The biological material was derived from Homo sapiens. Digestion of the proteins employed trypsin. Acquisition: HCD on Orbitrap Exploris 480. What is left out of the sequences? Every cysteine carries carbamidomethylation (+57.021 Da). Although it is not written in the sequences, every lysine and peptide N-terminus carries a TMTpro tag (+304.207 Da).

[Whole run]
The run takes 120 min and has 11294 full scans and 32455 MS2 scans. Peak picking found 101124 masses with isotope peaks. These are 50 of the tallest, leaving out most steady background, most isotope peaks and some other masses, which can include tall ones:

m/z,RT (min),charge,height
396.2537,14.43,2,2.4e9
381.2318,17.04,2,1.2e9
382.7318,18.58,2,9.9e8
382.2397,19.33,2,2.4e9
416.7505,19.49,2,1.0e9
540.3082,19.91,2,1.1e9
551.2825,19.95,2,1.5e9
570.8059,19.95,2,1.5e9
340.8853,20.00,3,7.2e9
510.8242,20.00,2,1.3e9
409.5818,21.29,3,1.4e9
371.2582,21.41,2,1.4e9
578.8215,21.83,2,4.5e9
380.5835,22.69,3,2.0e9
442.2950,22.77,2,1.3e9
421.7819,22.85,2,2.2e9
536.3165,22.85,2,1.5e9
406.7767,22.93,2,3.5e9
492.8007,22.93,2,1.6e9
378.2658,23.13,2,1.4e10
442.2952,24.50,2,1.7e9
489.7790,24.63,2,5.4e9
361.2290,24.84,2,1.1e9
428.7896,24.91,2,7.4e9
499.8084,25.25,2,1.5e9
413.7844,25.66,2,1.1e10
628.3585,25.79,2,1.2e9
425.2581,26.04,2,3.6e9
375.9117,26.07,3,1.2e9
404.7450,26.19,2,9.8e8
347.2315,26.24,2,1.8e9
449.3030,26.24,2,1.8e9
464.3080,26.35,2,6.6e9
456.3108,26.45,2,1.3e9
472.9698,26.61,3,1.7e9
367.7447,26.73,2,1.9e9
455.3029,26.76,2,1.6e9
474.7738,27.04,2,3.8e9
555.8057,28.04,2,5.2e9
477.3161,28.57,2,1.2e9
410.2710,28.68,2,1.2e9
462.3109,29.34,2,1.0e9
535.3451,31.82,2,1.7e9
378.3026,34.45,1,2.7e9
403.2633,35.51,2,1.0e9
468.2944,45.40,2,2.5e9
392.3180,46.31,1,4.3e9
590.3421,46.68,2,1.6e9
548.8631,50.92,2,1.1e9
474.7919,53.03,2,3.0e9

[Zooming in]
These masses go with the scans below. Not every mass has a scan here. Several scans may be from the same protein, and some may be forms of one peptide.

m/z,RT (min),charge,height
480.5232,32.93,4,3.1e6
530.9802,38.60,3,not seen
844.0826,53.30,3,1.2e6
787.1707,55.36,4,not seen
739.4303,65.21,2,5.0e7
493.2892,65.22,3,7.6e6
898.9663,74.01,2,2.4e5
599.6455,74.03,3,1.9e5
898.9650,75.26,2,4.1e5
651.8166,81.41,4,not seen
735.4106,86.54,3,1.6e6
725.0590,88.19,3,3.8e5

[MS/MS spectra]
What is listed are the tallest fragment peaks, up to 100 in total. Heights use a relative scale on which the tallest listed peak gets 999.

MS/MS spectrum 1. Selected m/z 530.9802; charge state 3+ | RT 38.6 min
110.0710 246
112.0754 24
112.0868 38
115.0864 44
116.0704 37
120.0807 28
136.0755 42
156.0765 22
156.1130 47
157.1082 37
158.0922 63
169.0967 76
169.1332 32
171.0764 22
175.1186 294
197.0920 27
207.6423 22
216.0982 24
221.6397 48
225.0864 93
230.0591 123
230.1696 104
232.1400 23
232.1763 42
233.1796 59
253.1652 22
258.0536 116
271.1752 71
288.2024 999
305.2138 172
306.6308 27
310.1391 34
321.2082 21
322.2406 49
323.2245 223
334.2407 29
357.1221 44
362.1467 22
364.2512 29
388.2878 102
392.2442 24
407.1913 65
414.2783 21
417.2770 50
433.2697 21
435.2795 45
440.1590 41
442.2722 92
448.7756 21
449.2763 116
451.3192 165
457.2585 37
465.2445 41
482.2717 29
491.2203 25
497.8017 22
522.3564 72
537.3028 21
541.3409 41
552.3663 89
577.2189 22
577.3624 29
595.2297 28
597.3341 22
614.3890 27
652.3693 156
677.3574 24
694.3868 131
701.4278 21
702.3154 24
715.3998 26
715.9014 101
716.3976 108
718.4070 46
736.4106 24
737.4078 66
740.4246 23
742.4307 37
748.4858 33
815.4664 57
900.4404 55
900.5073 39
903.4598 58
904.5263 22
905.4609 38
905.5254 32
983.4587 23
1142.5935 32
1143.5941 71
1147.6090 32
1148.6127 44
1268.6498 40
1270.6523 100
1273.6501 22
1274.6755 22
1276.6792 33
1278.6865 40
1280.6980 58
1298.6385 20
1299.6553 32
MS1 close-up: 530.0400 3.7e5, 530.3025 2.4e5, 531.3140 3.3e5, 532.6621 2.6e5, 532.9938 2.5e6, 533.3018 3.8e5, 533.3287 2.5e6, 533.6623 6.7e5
Assigned peaks: 175.1186 -> y1 +R; 288.2024 -> y2 +I; 597.3341 -> y5 +PPD; 694.3868 -> y6 +P; 465.2445 -> b1 +C; 449.2763 -> b2++ +K; 497.8017 -> b3++ +P; 652.3693 -> b6++ +PPD; 157.1082 -> y1-H2O; 158.0922 -> y1-NH3; 271.1752 -> y2-NH3; 482.2717 -> y4-H2O; 677.3574 -> y6-NH3; 310.1391 -> int(PPD); 407.1913 -> int(PPPD); 112.0868 -> R-NH3 immonium; 305.2138 -> intact tag
Likeliest peptide: CKPPPDIR (95%)
Source protein: C4b-binding protein alpha chain (C4BPA, P04003)

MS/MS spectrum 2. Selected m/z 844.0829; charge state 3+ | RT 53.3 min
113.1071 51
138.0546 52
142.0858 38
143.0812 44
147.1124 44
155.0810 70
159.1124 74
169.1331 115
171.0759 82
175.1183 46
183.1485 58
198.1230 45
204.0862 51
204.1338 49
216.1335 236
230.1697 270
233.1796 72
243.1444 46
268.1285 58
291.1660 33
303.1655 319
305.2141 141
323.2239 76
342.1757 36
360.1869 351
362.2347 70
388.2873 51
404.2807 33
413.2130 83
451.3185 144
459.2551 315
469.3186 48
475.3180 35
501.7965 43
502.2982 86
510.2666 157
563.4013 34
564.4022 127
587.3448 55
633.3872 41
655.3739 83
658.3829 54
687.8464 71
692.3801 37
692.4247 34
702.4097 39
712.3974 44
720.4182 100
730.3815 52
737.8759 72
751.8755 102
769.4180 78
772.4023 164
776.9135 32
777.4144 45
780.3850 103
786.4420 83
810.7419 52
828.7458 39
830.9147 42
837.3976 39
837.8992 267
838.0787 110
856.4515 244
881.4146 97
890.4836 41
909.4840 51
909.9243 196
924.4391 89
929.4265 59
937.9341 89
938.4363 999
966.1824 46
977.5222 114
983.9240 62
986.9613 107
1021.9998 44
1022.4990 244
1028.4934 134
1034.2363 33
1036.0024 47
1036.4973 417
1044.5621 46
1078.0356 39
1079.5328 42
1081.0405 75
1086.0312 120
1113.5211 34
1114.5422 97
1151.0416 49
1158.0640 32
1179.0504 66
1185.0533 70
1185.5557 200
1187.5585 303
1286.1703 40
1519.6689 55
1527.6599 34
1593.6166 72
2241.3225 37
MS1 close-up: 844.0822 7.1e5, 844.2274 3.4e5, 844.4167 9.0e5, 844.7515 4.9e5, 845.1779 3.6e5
Assigned peaks: none made
Likeliest peptide: no reliable match

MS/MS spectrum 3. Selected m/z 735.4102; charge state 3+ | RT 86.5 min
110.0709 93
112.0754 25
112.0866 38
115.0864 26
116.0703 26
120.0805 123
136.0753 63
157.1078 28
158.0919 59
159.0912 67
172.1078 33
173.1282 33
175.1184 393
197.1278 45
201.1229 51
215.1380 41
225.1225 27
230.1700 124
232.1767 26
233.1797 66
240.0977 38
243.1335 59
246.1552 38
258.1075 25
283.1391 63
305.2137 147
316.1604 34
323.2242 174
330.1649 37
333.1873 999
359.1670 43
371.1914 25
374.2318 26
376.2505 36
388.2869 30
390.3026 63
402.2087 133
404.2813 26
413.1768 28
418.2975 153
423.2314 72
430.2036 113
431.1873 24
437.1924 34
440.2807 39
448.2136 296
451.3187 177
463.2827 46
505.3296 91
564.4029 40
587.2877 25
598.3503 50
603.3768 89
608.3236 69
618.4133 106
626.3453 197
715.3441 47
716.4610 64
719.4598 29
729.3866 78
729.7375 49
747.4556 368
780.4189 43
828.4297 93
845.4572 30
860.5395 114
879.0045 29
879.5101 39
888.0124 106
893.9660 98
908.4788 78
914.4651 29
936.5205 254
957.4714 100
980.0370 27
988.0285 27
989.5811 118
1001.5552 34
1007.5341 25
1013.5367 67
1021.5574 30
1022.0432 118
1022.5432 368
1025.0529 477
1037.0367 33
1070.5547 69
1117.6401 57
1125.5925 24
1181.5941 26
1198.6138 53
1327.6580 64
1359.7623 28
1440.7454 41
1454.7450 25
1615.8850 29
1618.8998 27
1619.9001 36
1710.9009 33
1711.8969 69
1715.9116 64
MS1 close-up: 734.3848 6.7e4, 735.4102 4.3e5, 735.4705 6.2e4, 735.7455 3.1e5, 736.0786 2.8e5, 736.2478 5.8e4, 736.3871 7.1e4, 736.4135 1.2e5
Assigned peaks: 175.1184 -> y1 +R; 246.1552 -> y2 +A; 333.1873 -> y3 +S; 448.2136 -> y4 +D; 845.4572 -> y7 +LQR; 423.2314 -> y7++; 608.3236 -> y10++ +QLE; 729.3866 -> y12++ +IE; 893.9660 -> y15++ +SLE; 418.2975 -> b1 +L; 505.3296 -> b2 +S; 618.4133 -> b3 +L; 747.4556 -> b4 +E; 860.5395 -> b5 +I; 989.5811 -> b6 +E; 1117.6401 -> b7 +Q; 1359.7623 -> b9 +LE; 879.0045 -> b12++ +LQR; 936.5205 -> b13++ +D; 980.0370 -> b14++ +S; 157.1078 -> y1-H2O; 158.0919 -> y1-NH3; 316.1604 -> y3-NH3; 430.2036 -> y4-H2O; 431.1873 -> y4-NH3; 587.2877 -> y5-NH3; 715.3441 -> y6-NH3; 828.4297 -> y7-NH3; 957.4714 -> y8-NH3; 1070.5547 -> y9-NH3; 1198.6138 -> y10-NH3; 1327.6580 -> y11-NH3; 1440.7454 -> y12-NH3; 390.3026 -> a1; 719.4598 -> a4; 729.7375 -> precursor-NH3+++; 173.1282 -> int(SL-CO); 201.1229 -> int(SL); 215.1380 -> int(LE-CO); 225.1225 -> int(LE-H2O); 240.0977 -> int(EQ-H2O); 243.1335 -> int(LE); 258.1075 -> int(EQ); 330.1649 -> int(SLE); 359.1670 -> int(RDS); 371.1914 -> int(IEQ); 112.0866 -> R-NH3 immonium; 305.2137 -> intact tag; 879.5101 -> b12++ iso1
Likeliest peptide: LSLEIEQLELQRDSAR (99%)
Source protein: C4b-binding protein alpha chain (C4BPA, P04003)

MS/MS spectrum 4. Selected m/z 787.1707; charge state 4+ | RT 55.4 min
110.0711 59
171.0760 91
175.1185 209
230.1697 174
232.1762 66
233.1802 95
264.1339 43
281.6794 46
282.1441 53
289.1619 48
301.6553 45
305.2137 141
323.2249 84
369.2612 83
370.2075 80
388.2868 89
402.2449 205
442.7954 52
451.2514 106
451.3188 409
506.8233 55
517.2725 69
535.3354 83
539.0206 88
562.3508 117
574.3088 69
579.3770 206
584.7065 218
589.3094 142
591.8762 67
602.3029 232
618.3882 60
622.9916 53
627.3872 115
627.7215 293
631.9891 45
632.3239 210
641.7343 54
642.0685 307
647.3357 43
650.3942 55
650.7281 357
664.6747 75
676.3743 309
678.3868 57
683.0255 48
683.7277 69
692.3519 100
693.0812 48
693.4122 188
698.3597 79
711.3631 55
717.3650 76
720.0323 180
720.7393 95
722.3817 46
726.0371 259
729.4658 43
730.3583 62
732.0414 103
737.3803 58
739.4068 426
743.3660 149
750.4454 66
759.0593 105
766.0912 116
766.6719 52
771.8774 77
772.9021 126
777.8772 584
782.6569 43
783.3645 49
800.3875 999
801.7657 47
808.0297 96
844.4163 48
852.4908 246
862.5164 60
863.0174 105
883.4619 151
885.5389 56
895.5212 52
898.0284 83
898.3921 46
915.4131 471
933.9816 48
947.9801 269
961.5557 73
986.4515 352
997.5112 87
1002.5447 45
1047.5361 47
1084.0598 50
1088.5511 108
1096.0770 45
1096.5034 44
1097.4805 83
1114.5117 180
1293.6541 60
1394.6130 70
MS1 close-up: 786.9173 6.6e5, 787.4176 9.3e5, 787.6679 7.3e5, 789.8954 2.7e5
Assigned peaks: 451.3188 -> y1 +K; 579.3770 -> y2 +Q; 739.4068 -> y3 +C; 370.2075 -> y3++; 852.4908 -> y4 +I; 602.3029 -> b2 +CH; 301.6553 -> b2++; 676.3743 -> b6++; 451.2514 -> b6+++; 883.4619 -> b10++; 589.3094 -> b10+++; 947.9801 -> b11++ +E; 632.3239 -> b11+++; 664.6747 -> b12+++ +P; 698.3597 -> b13+++ +T; 732.0414 -> b14+++ +T; 562.3508 -> y2-NH3; 281.6794 -> y2-NH3++; 722.3817 -> y3-NH3; 1088.5511 -> b14-H2O++; 574.3088 -> a2; 782.6569 -> precursor-NH3++++; 750.4454 -> int(PGYK); 110.0711 -> H immonium; 305.2137 -> intact tag
Likeliest peptide: CHPGYKPTTDEPTTVICQK at M+1 (99%)
Source protein: C4b-binding protein alpha chain (C4BPA, P04003)

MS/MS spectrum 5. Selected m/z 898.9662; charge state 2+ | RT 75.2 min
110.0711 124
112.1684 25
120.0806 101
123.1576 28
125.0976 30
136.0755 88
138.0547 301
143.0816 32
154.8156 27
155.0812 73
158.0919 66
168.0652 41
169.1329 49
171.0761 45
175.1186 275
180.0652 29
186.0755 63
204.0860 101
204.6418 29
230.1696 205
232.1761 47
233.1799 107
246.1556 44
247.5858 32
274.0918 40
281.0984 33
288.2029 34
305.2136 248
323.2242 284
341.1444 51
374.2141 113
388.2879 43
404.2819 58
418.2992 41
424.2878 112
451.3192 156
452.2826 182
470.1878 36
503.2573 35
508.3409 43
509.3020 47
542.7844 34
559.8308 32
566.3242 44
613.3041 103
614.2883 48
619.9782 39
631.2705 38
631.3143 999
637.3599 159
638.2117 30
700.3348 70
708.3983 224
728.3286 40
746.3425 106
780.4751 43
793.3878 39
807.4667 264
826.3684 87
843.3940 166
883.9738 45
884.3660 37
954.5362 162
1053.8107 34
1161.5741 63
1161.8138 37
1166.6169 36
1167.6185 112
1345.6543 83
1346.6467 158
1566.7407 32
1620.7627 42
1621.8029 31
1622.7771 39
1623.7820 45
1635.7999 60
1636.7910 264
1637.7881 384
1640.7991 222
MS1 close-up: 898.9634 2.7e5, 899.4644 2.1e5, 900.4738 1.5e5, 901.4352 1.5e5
Assigned peaks: 175.1186 -> y1 +R; 246.1556 -> y2 +A; 374.2141 -> y3 +Q; 503.2573 -> y4 +E; 631.3143 -> y5 +Q; 746.3425 -> y6 +N[Deamidated]; 843.3940 -> y7 +P; 1345.6543 -> y13; 452.2826 -> b1 +F; 509.3020 -> b2 +G; 566.3242 -> b3 +G; 637.3599 -> b4 +A; 708.3983 -> b5 +A; 807.4667 -> b6 +V; 954.5362 -> b7 +F; 1166.6169 -> b9 +PN[Deamidated]; 158.0919 -> y1-NH3; 613.3041 -> y5-H2O; 614.2883 -> y5-NH3; 728.3286 -> y6-H2O; 826.3684 -> y7-NH3; 424.2878 -> a1; 143.0816 -> int(AA); 341.1444 -> int(PN[Deamidated]Q); 470.1878 -> int(PN[Deamidated]QE); 120.0806 -> F immonium; 305.2136 -> intact tag
Likeliest peptide: FGGAAVFPN[Deamidated]QEQAR (99%)
Source protein: Thymidine phosphorylase (TYMP, P19971)

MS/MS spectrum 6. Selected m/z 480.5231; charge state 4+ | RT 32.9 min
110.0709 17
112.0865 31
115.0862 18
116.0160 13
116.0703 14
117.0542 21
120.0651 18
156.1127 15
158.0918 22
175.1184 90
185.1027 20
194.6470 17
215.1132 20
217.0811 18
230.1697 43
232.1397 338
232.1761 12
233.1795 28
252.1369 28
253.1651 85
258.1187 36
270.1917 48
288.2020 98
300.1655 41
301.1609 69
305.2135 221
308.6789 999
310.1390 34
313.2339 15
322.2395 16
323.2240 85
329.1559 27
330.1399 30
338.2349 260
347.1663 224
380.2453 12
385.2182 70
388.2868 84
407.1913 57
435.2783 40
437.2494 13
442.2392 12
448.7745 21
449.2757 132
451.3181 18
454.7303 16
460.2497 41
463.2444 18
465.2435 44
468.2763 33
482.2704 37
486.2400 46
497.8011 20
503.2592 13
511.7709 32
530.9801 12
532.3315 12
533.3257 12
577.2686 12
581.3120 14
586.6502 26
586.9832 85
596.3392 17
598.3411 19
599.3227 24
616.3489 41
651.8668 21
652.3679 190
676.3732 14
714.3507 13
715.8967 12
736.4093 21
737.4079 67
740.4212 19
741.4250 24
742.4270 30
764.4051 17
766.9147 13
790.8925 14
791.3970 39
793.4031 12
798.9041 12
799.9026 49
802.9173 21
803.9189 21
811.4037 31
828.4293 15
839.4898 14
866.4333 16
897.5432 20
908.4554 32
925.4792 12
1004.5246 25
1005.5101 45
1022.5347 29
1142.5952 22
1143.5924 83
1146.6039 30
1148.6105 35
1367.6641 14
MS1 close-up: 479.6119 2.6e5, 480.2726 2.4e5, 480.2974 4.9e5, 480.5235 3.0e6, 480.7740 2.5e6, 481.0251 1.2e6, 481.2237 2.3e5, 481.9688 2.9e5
Relative to scan 1, the neutral mass is about 328.14 Da heavier. The peaks in common include that scan's b1, b2++, b3++, b6++ and y1. Moved by the same mass: scan 1's y2 to 616.3489 (y5 here), y5 to 925.4792 (y8 here), y6 to 1022.5347 (y9 here).
Assigned peaks: 175.1184 -> y1 +R; 232.1397 -> y2 +G; 347.1663 -> y3 +N[Deamidated]; 252.1369 -> y4++ +R; 616.3489 -> y5 +I; 308.6789 -> y5++; 828.4293 -> y7 +PD; 925.4792 -> y8 +P; 463.2444 -> y8++; 1022.5347 -> y9 +P; 511.7709 -> y9++; 465.2435 -> b1 +C; 897.5432 -> b2 +K; 449.2757 -> b2++; 497.8011 -> b3++ +P; 652.3679 -> b6++ +PPD; 158.0918 -> y1-NH3; 215.1132 -> y2-NH3; 329.1559 -> y3-H2O; 330.1399 -> y3-NH3; 486.2400 -> y4-NH3; 599.3227 -> y5-NH3; 300.1655 -> y5-NH3++; 714.3507 -> y6-NH3; 811.4037 -> y7-NH3; 908.4554 -> y8-NH3; 454.7303 -> y8-NH3++; 1004.5246 -> y9-H2O; 1005.5101 -> y9-NH3; 437.2494 -> a1; 270.1917 -> int(IR); 310.1390 -> int(PPD); 385.2182 -> int(DIR); 407.1913 -> int(PPPD); 442.2392 -> int(IRN[Deamidated]G); 482.2704 -> int(PDIR); 676.3732 -> int(PPPDIR); 112.0865 -> R-NH3 immonium; 305.2135 -> intact tag
Likeliest peptide: CKPPPDIRN[Deamidated]GR (99%)
Source protein: C4b-binding protein alpha chain (C4BPA, P04003)

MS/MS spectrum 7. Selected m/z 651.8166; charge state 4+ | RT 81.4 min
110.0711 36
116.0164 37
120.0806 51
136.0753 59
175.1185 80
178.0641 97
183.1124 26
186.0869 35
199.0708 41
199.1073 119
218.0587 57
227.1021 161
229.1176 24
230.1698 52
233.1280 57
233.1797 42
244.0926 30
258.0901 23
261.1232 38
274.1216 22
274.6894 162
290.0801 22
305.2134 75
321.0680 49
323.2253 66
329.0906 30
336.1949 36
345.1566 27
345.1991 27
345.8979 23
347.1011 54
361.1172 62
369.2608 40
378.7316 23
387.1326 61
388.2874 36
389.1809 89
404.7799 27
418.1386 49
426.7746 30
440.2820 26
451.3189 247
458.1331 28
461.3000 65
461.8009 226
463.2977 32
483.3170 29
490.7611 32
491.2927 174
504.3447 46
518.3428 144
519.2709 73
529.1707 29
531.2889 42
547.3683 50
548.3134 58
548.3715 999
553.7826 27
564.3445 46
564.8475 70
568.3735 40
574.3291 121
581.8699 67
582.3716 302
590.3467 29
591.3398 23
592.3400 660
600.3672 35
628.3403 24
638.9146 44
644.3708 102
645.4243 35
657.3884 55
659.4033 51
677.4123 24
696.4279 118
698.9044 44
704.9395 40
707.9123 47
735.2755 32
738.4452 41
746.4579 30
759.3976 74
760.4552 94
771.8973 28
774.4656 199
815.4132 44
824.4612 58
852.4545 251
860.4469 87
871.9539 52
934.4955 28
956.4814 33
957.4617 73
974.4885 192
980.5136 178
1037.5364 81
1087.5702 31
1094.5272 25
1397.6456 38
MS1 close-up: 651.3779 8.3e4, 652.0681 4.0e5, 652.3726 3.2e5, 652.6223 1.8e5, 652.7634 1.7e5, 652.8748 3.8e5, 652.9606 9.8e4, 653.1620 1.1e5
Assigned peaks: 451.3189 -> y1 +K; 548.3715 -> y2 +P; 274.6894 -> y2++; 677.4123 -> y3 +E; 774.4656 -> y4 +P; 934.4955 -> y5 +C; 1094.5272 -> y6 +C; 491.2927 -> b1 +W; 592.3400 -> b2 +T; 852.4545 -> b4 +PY; 980.5136 -> b5 +Q; 1037.5364 -> b6 +G; 1397.6456 -> b9 +CEA; 659.4033 -> y3-H2O; 378.7316 -> y4-H2O++; 574.3291 -> b2-H2O; 463.2977 -> a1; 564.3445 -> a2; 824.4612 -> a4; 186.0869 -> int(QG); 199.1073 -> int(TP); 218.0587 -> int(GC); 227.1021 -> int(PE); 233.1280 -> int(PY-CO); 258.0901 -> int(CP); 261.1232 -> int(PY); 274.1216 -> int(LC); 290.0801 -> int(CE); 321.0680 -> int(CC); 329.0906 -> int(GCE-H2O); 345.1566 -> int(ALC); 347.1011 -> int(GCE); 361.1172 -> int(CEA); 387.1326 -> int(CPE); 389.1809 -> int(PYQ); 418.1386 -> int(GCEA); 735.2755 -> int(PYQGCE); 136.0753 -> Y immonium; 305.2134 -> intact tag
Likeliest peptide: WTPYQGCEALCCPEPK (99%)
Source protein: C4b-binding protein alpha chain (C4BPA, P04003)

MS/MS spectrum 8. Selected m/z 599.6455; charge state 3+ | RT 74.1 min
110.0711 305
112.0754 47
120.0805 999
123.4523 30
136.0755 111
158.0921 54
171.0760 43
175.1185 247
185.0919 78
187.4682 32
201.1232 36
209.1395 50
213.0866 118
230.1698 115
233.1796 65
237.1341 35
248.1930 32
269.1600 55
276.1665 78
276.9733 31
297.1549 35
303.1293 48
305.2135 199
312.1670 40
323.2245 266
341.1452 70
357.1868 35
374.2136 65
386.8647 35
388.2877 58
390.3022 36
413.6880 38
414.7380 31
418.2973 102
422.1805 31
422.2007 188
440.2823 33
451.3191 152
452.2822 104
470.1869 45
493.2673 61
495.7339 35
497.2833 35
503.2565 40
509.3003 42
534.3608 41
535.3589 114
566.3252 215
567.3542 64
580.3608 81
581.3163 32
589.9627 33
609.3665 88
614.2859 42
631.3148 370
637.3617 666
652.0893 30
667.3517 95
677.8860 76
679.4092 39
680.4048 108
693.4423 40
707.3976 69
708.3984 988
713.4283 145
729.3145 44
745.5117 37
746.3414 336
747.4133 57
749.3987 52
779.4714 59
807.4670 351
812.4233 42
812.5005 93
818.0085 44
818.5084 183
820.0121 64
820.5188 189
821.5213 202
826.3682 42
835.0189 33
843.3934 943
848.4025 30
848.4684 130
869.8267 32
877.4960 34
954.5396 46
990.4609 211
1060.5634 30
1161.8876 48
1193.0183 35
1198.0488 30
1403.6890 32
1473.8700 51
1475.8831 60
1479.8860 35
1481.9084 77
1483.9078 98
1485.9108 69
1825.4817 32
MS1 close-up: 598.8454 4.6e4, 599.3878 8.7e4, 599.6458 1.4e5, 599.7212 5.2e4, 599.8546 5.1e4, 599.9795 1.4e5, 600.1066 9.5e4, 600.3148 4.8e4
The same neutral mass as scan 5, in a different charge state. Shared peaks include that scan's b6, b7, y1, y3, y4, y5, y6 and y7.
Assigned peaks: 175.1185 -> y1 +R; 374.2136 -> y3 +QA; 503.2565 -> y4 +E; 631.3148 -> y5 +Q; 746.3414 -> y6 +N[Deamidated]; 843.3934 -> y7 +P; 422.2007 -> y7++; 990.4609 -> y8 +F; 495.7339 -> y8++; 452.2822 -> b1 +F; 509.3003 -> b2 +G; 566.3252 -> b3 +G; 637.3617 -> b4 +A; 708.3984 -> b5 +A; 807.4670 -> b6 +V; 954.5396 -> b7 +F; 158.0921 -> y1-NH3; 357.1868 -> y3-NH3; 614.2859 -> y5-NH3; 729.3145 -> y6-NH3; 826.3682 -> y7-NH3; 413.6880 -> y7-NH3++; 609.3665 -> a4; 680.4048 -> a5; 779.4714 -> a6; 185.0919 -> int(PN[Deamidated]-CO); 213.0866 -> int(PN[Deamidated]); 341.1452 -> int(PN[Deamidated]Q); 470.1869 -> int(PN[Deamidated]QE); 120.0805 -> F immonium; 305.2135 -> intact tag
Likeliest peptide: FGGAAVFPN[Deamidated]QEQAR (98%)
Source protein: Thymidine phosphorylase (TYMP, P19971)

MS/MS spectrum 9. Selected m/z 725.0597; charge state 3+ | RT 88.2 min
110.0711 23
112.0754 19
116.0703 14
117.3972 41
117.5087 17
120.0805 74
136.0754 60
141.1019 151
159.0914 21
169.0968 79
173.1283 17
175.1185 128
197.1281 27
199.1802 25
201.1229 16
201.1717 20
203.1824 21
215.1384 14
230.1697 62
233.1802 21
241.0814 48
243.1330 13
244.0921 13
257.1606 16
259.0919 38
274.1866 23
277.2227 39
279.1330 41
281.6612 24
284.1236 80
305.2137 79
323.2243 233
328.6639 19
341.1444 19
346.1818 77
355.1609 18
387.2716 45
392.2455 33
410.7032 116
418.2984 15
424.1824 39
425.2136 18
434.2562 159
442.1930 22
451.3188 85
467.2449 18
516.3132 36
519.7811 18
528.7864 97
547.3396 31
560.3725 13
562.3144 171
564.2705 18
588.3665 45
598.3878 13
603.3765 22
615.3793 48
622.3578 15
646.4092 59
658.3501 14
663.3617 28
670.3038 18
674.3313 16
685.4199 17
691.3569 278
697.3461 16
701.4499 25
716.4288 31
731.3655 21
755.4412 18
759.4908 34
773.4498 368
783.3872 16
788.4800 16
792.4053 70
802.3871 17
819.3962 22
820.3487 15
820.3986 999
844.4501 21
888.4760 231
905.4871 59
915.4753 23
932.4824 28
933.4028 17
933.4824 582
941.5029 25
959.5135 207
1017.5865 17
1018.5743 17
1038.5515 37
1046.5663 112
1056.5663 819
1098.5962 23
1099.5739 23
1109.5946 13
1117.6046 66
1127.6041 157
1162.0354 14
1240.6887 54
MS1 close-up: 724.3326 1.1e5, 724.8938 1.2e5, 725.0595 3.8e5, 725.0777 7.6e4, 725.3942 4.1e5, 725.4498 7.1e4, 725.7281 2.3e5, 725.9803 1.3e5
Assigned peaks: 175.1185 -> y1 +R; 274.1866 -> y2 +V; 387.2716 -> y3 +L; 516.3132 -> y4 +E; 615.3793 -> y5 +V; 716.4288 -> y6 +T; 773.4498 -> y7 +G; 888.4760 -> y8 +D; 959.5135 -> y9 +A; 1056.5663 -> y10 +P; 528.7864 -> y10++; 1127.6041 -> y11 +A; 1240.6887 -> y12 +L; 434.2562 -> b1 +E; 562.3144 -> b2 +Q; 691.3569 -> b3 +E; 820.3986 -> b4 +E; 933.4824 -> b5 +L; 1046.5663 -> b6 +L; 1117.6046 -> b7 +A; 257.1606 -> y2-NH3; 755.4412 -> y7-H2O; 941.5029 -> y9-H2O; 1038.5515 -> y10-H2O; 519.7811 -> y10-H2O++; 1109.5946 -> y11-H2O; 674.3313 -> b3-NH3; 802.3871 -> b4-H2O; 915.4753 -> b5-H2O; 663.3617 -> a3; 792.4053 -> a4; 905.4871 -> a5; 1018.5743 -> a6; 141.1019 -> int(AP-CO); 169.0968 -> int(AP); 173.1283 -> int(TV-CO); 201.1229 -> int(TV); 215.1384 -> int(EL-CO); 241.0814 -> int(EE-H2O); 243.1330 -> int(EL); 244.0921 -> int(ADG); 259.0919 -> int(EE); 284.1236 -> int(PAD); 341.1444 -> int(PADG); 355.1609 -> int(APAD); 442.1930 -> int(PADGT); 305.2137 -> intact tag
Likeliest peptide: EQEELLAPADGTVELVR (99%)
Source protein: Thymidine phosphorylase (TYMP, P19971)

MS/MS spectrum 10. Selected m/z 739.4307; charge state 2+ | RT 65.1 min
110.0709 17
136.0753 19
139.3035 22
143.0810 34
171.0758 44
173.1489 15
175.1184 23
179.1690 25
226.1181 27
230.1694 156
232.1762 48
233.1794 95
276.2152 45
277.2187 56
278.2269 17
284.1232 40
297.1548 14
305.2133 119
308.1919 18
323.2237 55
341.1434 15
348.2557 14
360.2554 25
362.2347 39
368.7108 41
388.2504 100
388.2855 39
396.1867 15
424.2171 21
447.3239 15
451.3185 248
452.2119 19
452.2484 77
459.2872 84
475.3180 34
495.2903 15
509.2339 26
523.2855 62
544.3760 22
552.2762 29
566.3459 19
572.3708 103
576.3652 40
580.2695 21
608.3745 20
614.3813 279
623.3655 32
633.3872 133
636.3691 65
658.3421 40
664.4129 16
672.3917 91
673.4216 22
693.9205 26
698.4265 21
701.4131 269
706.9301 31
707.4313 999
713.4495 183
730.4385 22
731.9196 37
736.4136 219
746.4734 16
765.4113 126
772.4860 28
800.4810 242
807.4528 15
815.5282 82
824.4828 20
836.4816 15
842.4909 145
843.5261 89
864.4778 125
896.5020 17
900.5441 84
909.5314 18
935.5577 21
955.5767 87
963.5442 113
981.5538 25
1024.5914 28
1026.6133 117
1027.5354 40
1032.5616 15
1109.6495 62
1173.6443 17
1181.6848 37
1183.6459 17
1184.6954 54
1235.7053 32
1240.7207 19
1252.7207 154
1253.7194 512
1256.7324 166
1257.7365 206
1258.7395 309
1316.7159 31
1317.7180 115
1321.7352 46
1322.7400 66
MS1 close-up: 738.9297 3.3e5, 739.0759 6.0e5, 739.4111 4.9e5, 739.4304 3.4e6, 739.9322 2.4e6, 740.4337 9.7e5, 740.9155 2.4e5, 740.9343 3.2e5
Assigned peaks: 451.3185 -> y1 +K; 614.3813 -> y2 +Y; 713.4495 -> y3 +V; 842.4909 -> y4 +E; 955.5767 -> y5 +L; 1026.6133 -> y6 +A; 452.2484 -> b1 +M[Oxidation]; 523.2855 -> b2 +A; 636.3691 -> b3 +L; 765.4113 -> b4 +E; 864.4778 -> b5 +V; 1027.5354 -> b6 +Y; 824.4828 -> y4-H2O; 459.2872 -> b2-CH4SO; 572.3708 -> b3-CH4SO; 701.4131 -> b4-CH4SO; 800.4810 -> b5-CH4SO; 963.5442 -> b6-CH4SO; 495.2903 -> a2; 608.3745 -> a3; 836.4816 -> a5; 707.4313 -> precursor-CH4SO++; 136.0753 -> Y immonium; 305.2133 -> intact tag
Likeliest peptide: M[Oxidation]ALEVYK (99%)
Source protein: C4b-binding protein alpha chain (C4BPA, P04003)

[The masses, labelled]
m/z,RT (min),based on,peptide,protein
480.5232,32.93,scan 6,CKPPPDIRN[Deamidated]GR,C4BPA
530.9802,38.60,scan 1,CKPPPDIR,C4BPA
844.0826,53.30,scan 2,unlabelled,-
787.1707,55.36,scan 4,CHPGYKPTTDEPTTVICQK at M+1,C4BPA
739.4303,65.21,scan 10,M[Oxidation]ALEVYK,C4BPA
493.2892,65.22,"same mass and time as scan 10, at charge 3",M[Oxidation]ALEVYK,C4BPA
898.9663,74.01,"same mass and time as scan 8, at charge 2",FGGAAVFPN[Deamidated]QEQAR,TYMP
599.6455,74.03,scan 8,FGGAAVFPN[Deamidated]QEQAR,TYMP
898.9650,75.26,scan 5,FGGAAVFPN[Deamidated]QEQAR,TYMP
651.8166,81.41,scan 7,WTPYQGCEALCCPEPK,C4BPA
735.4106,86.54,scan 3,LSLEIEQLELQRDSAR,C4BPA
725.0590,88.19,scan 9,EQEELLAPADGTVELVR,TYMP

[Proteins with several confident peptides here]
- Scans 1, 3, 4, 6, 7 and 10: 6 peptides of C4b-binding protein alpha chain (C4BPA, P04003). These scans cover residues 175-185, 332-350, 354-369 and 567-589 of its 597 residues.
- Scans 5, 8 and 9: 2 peptides of Thymidine phosphorylase (TYMP, P19971). These scans cover residues 236-249 and 377-393 of its 482 residues.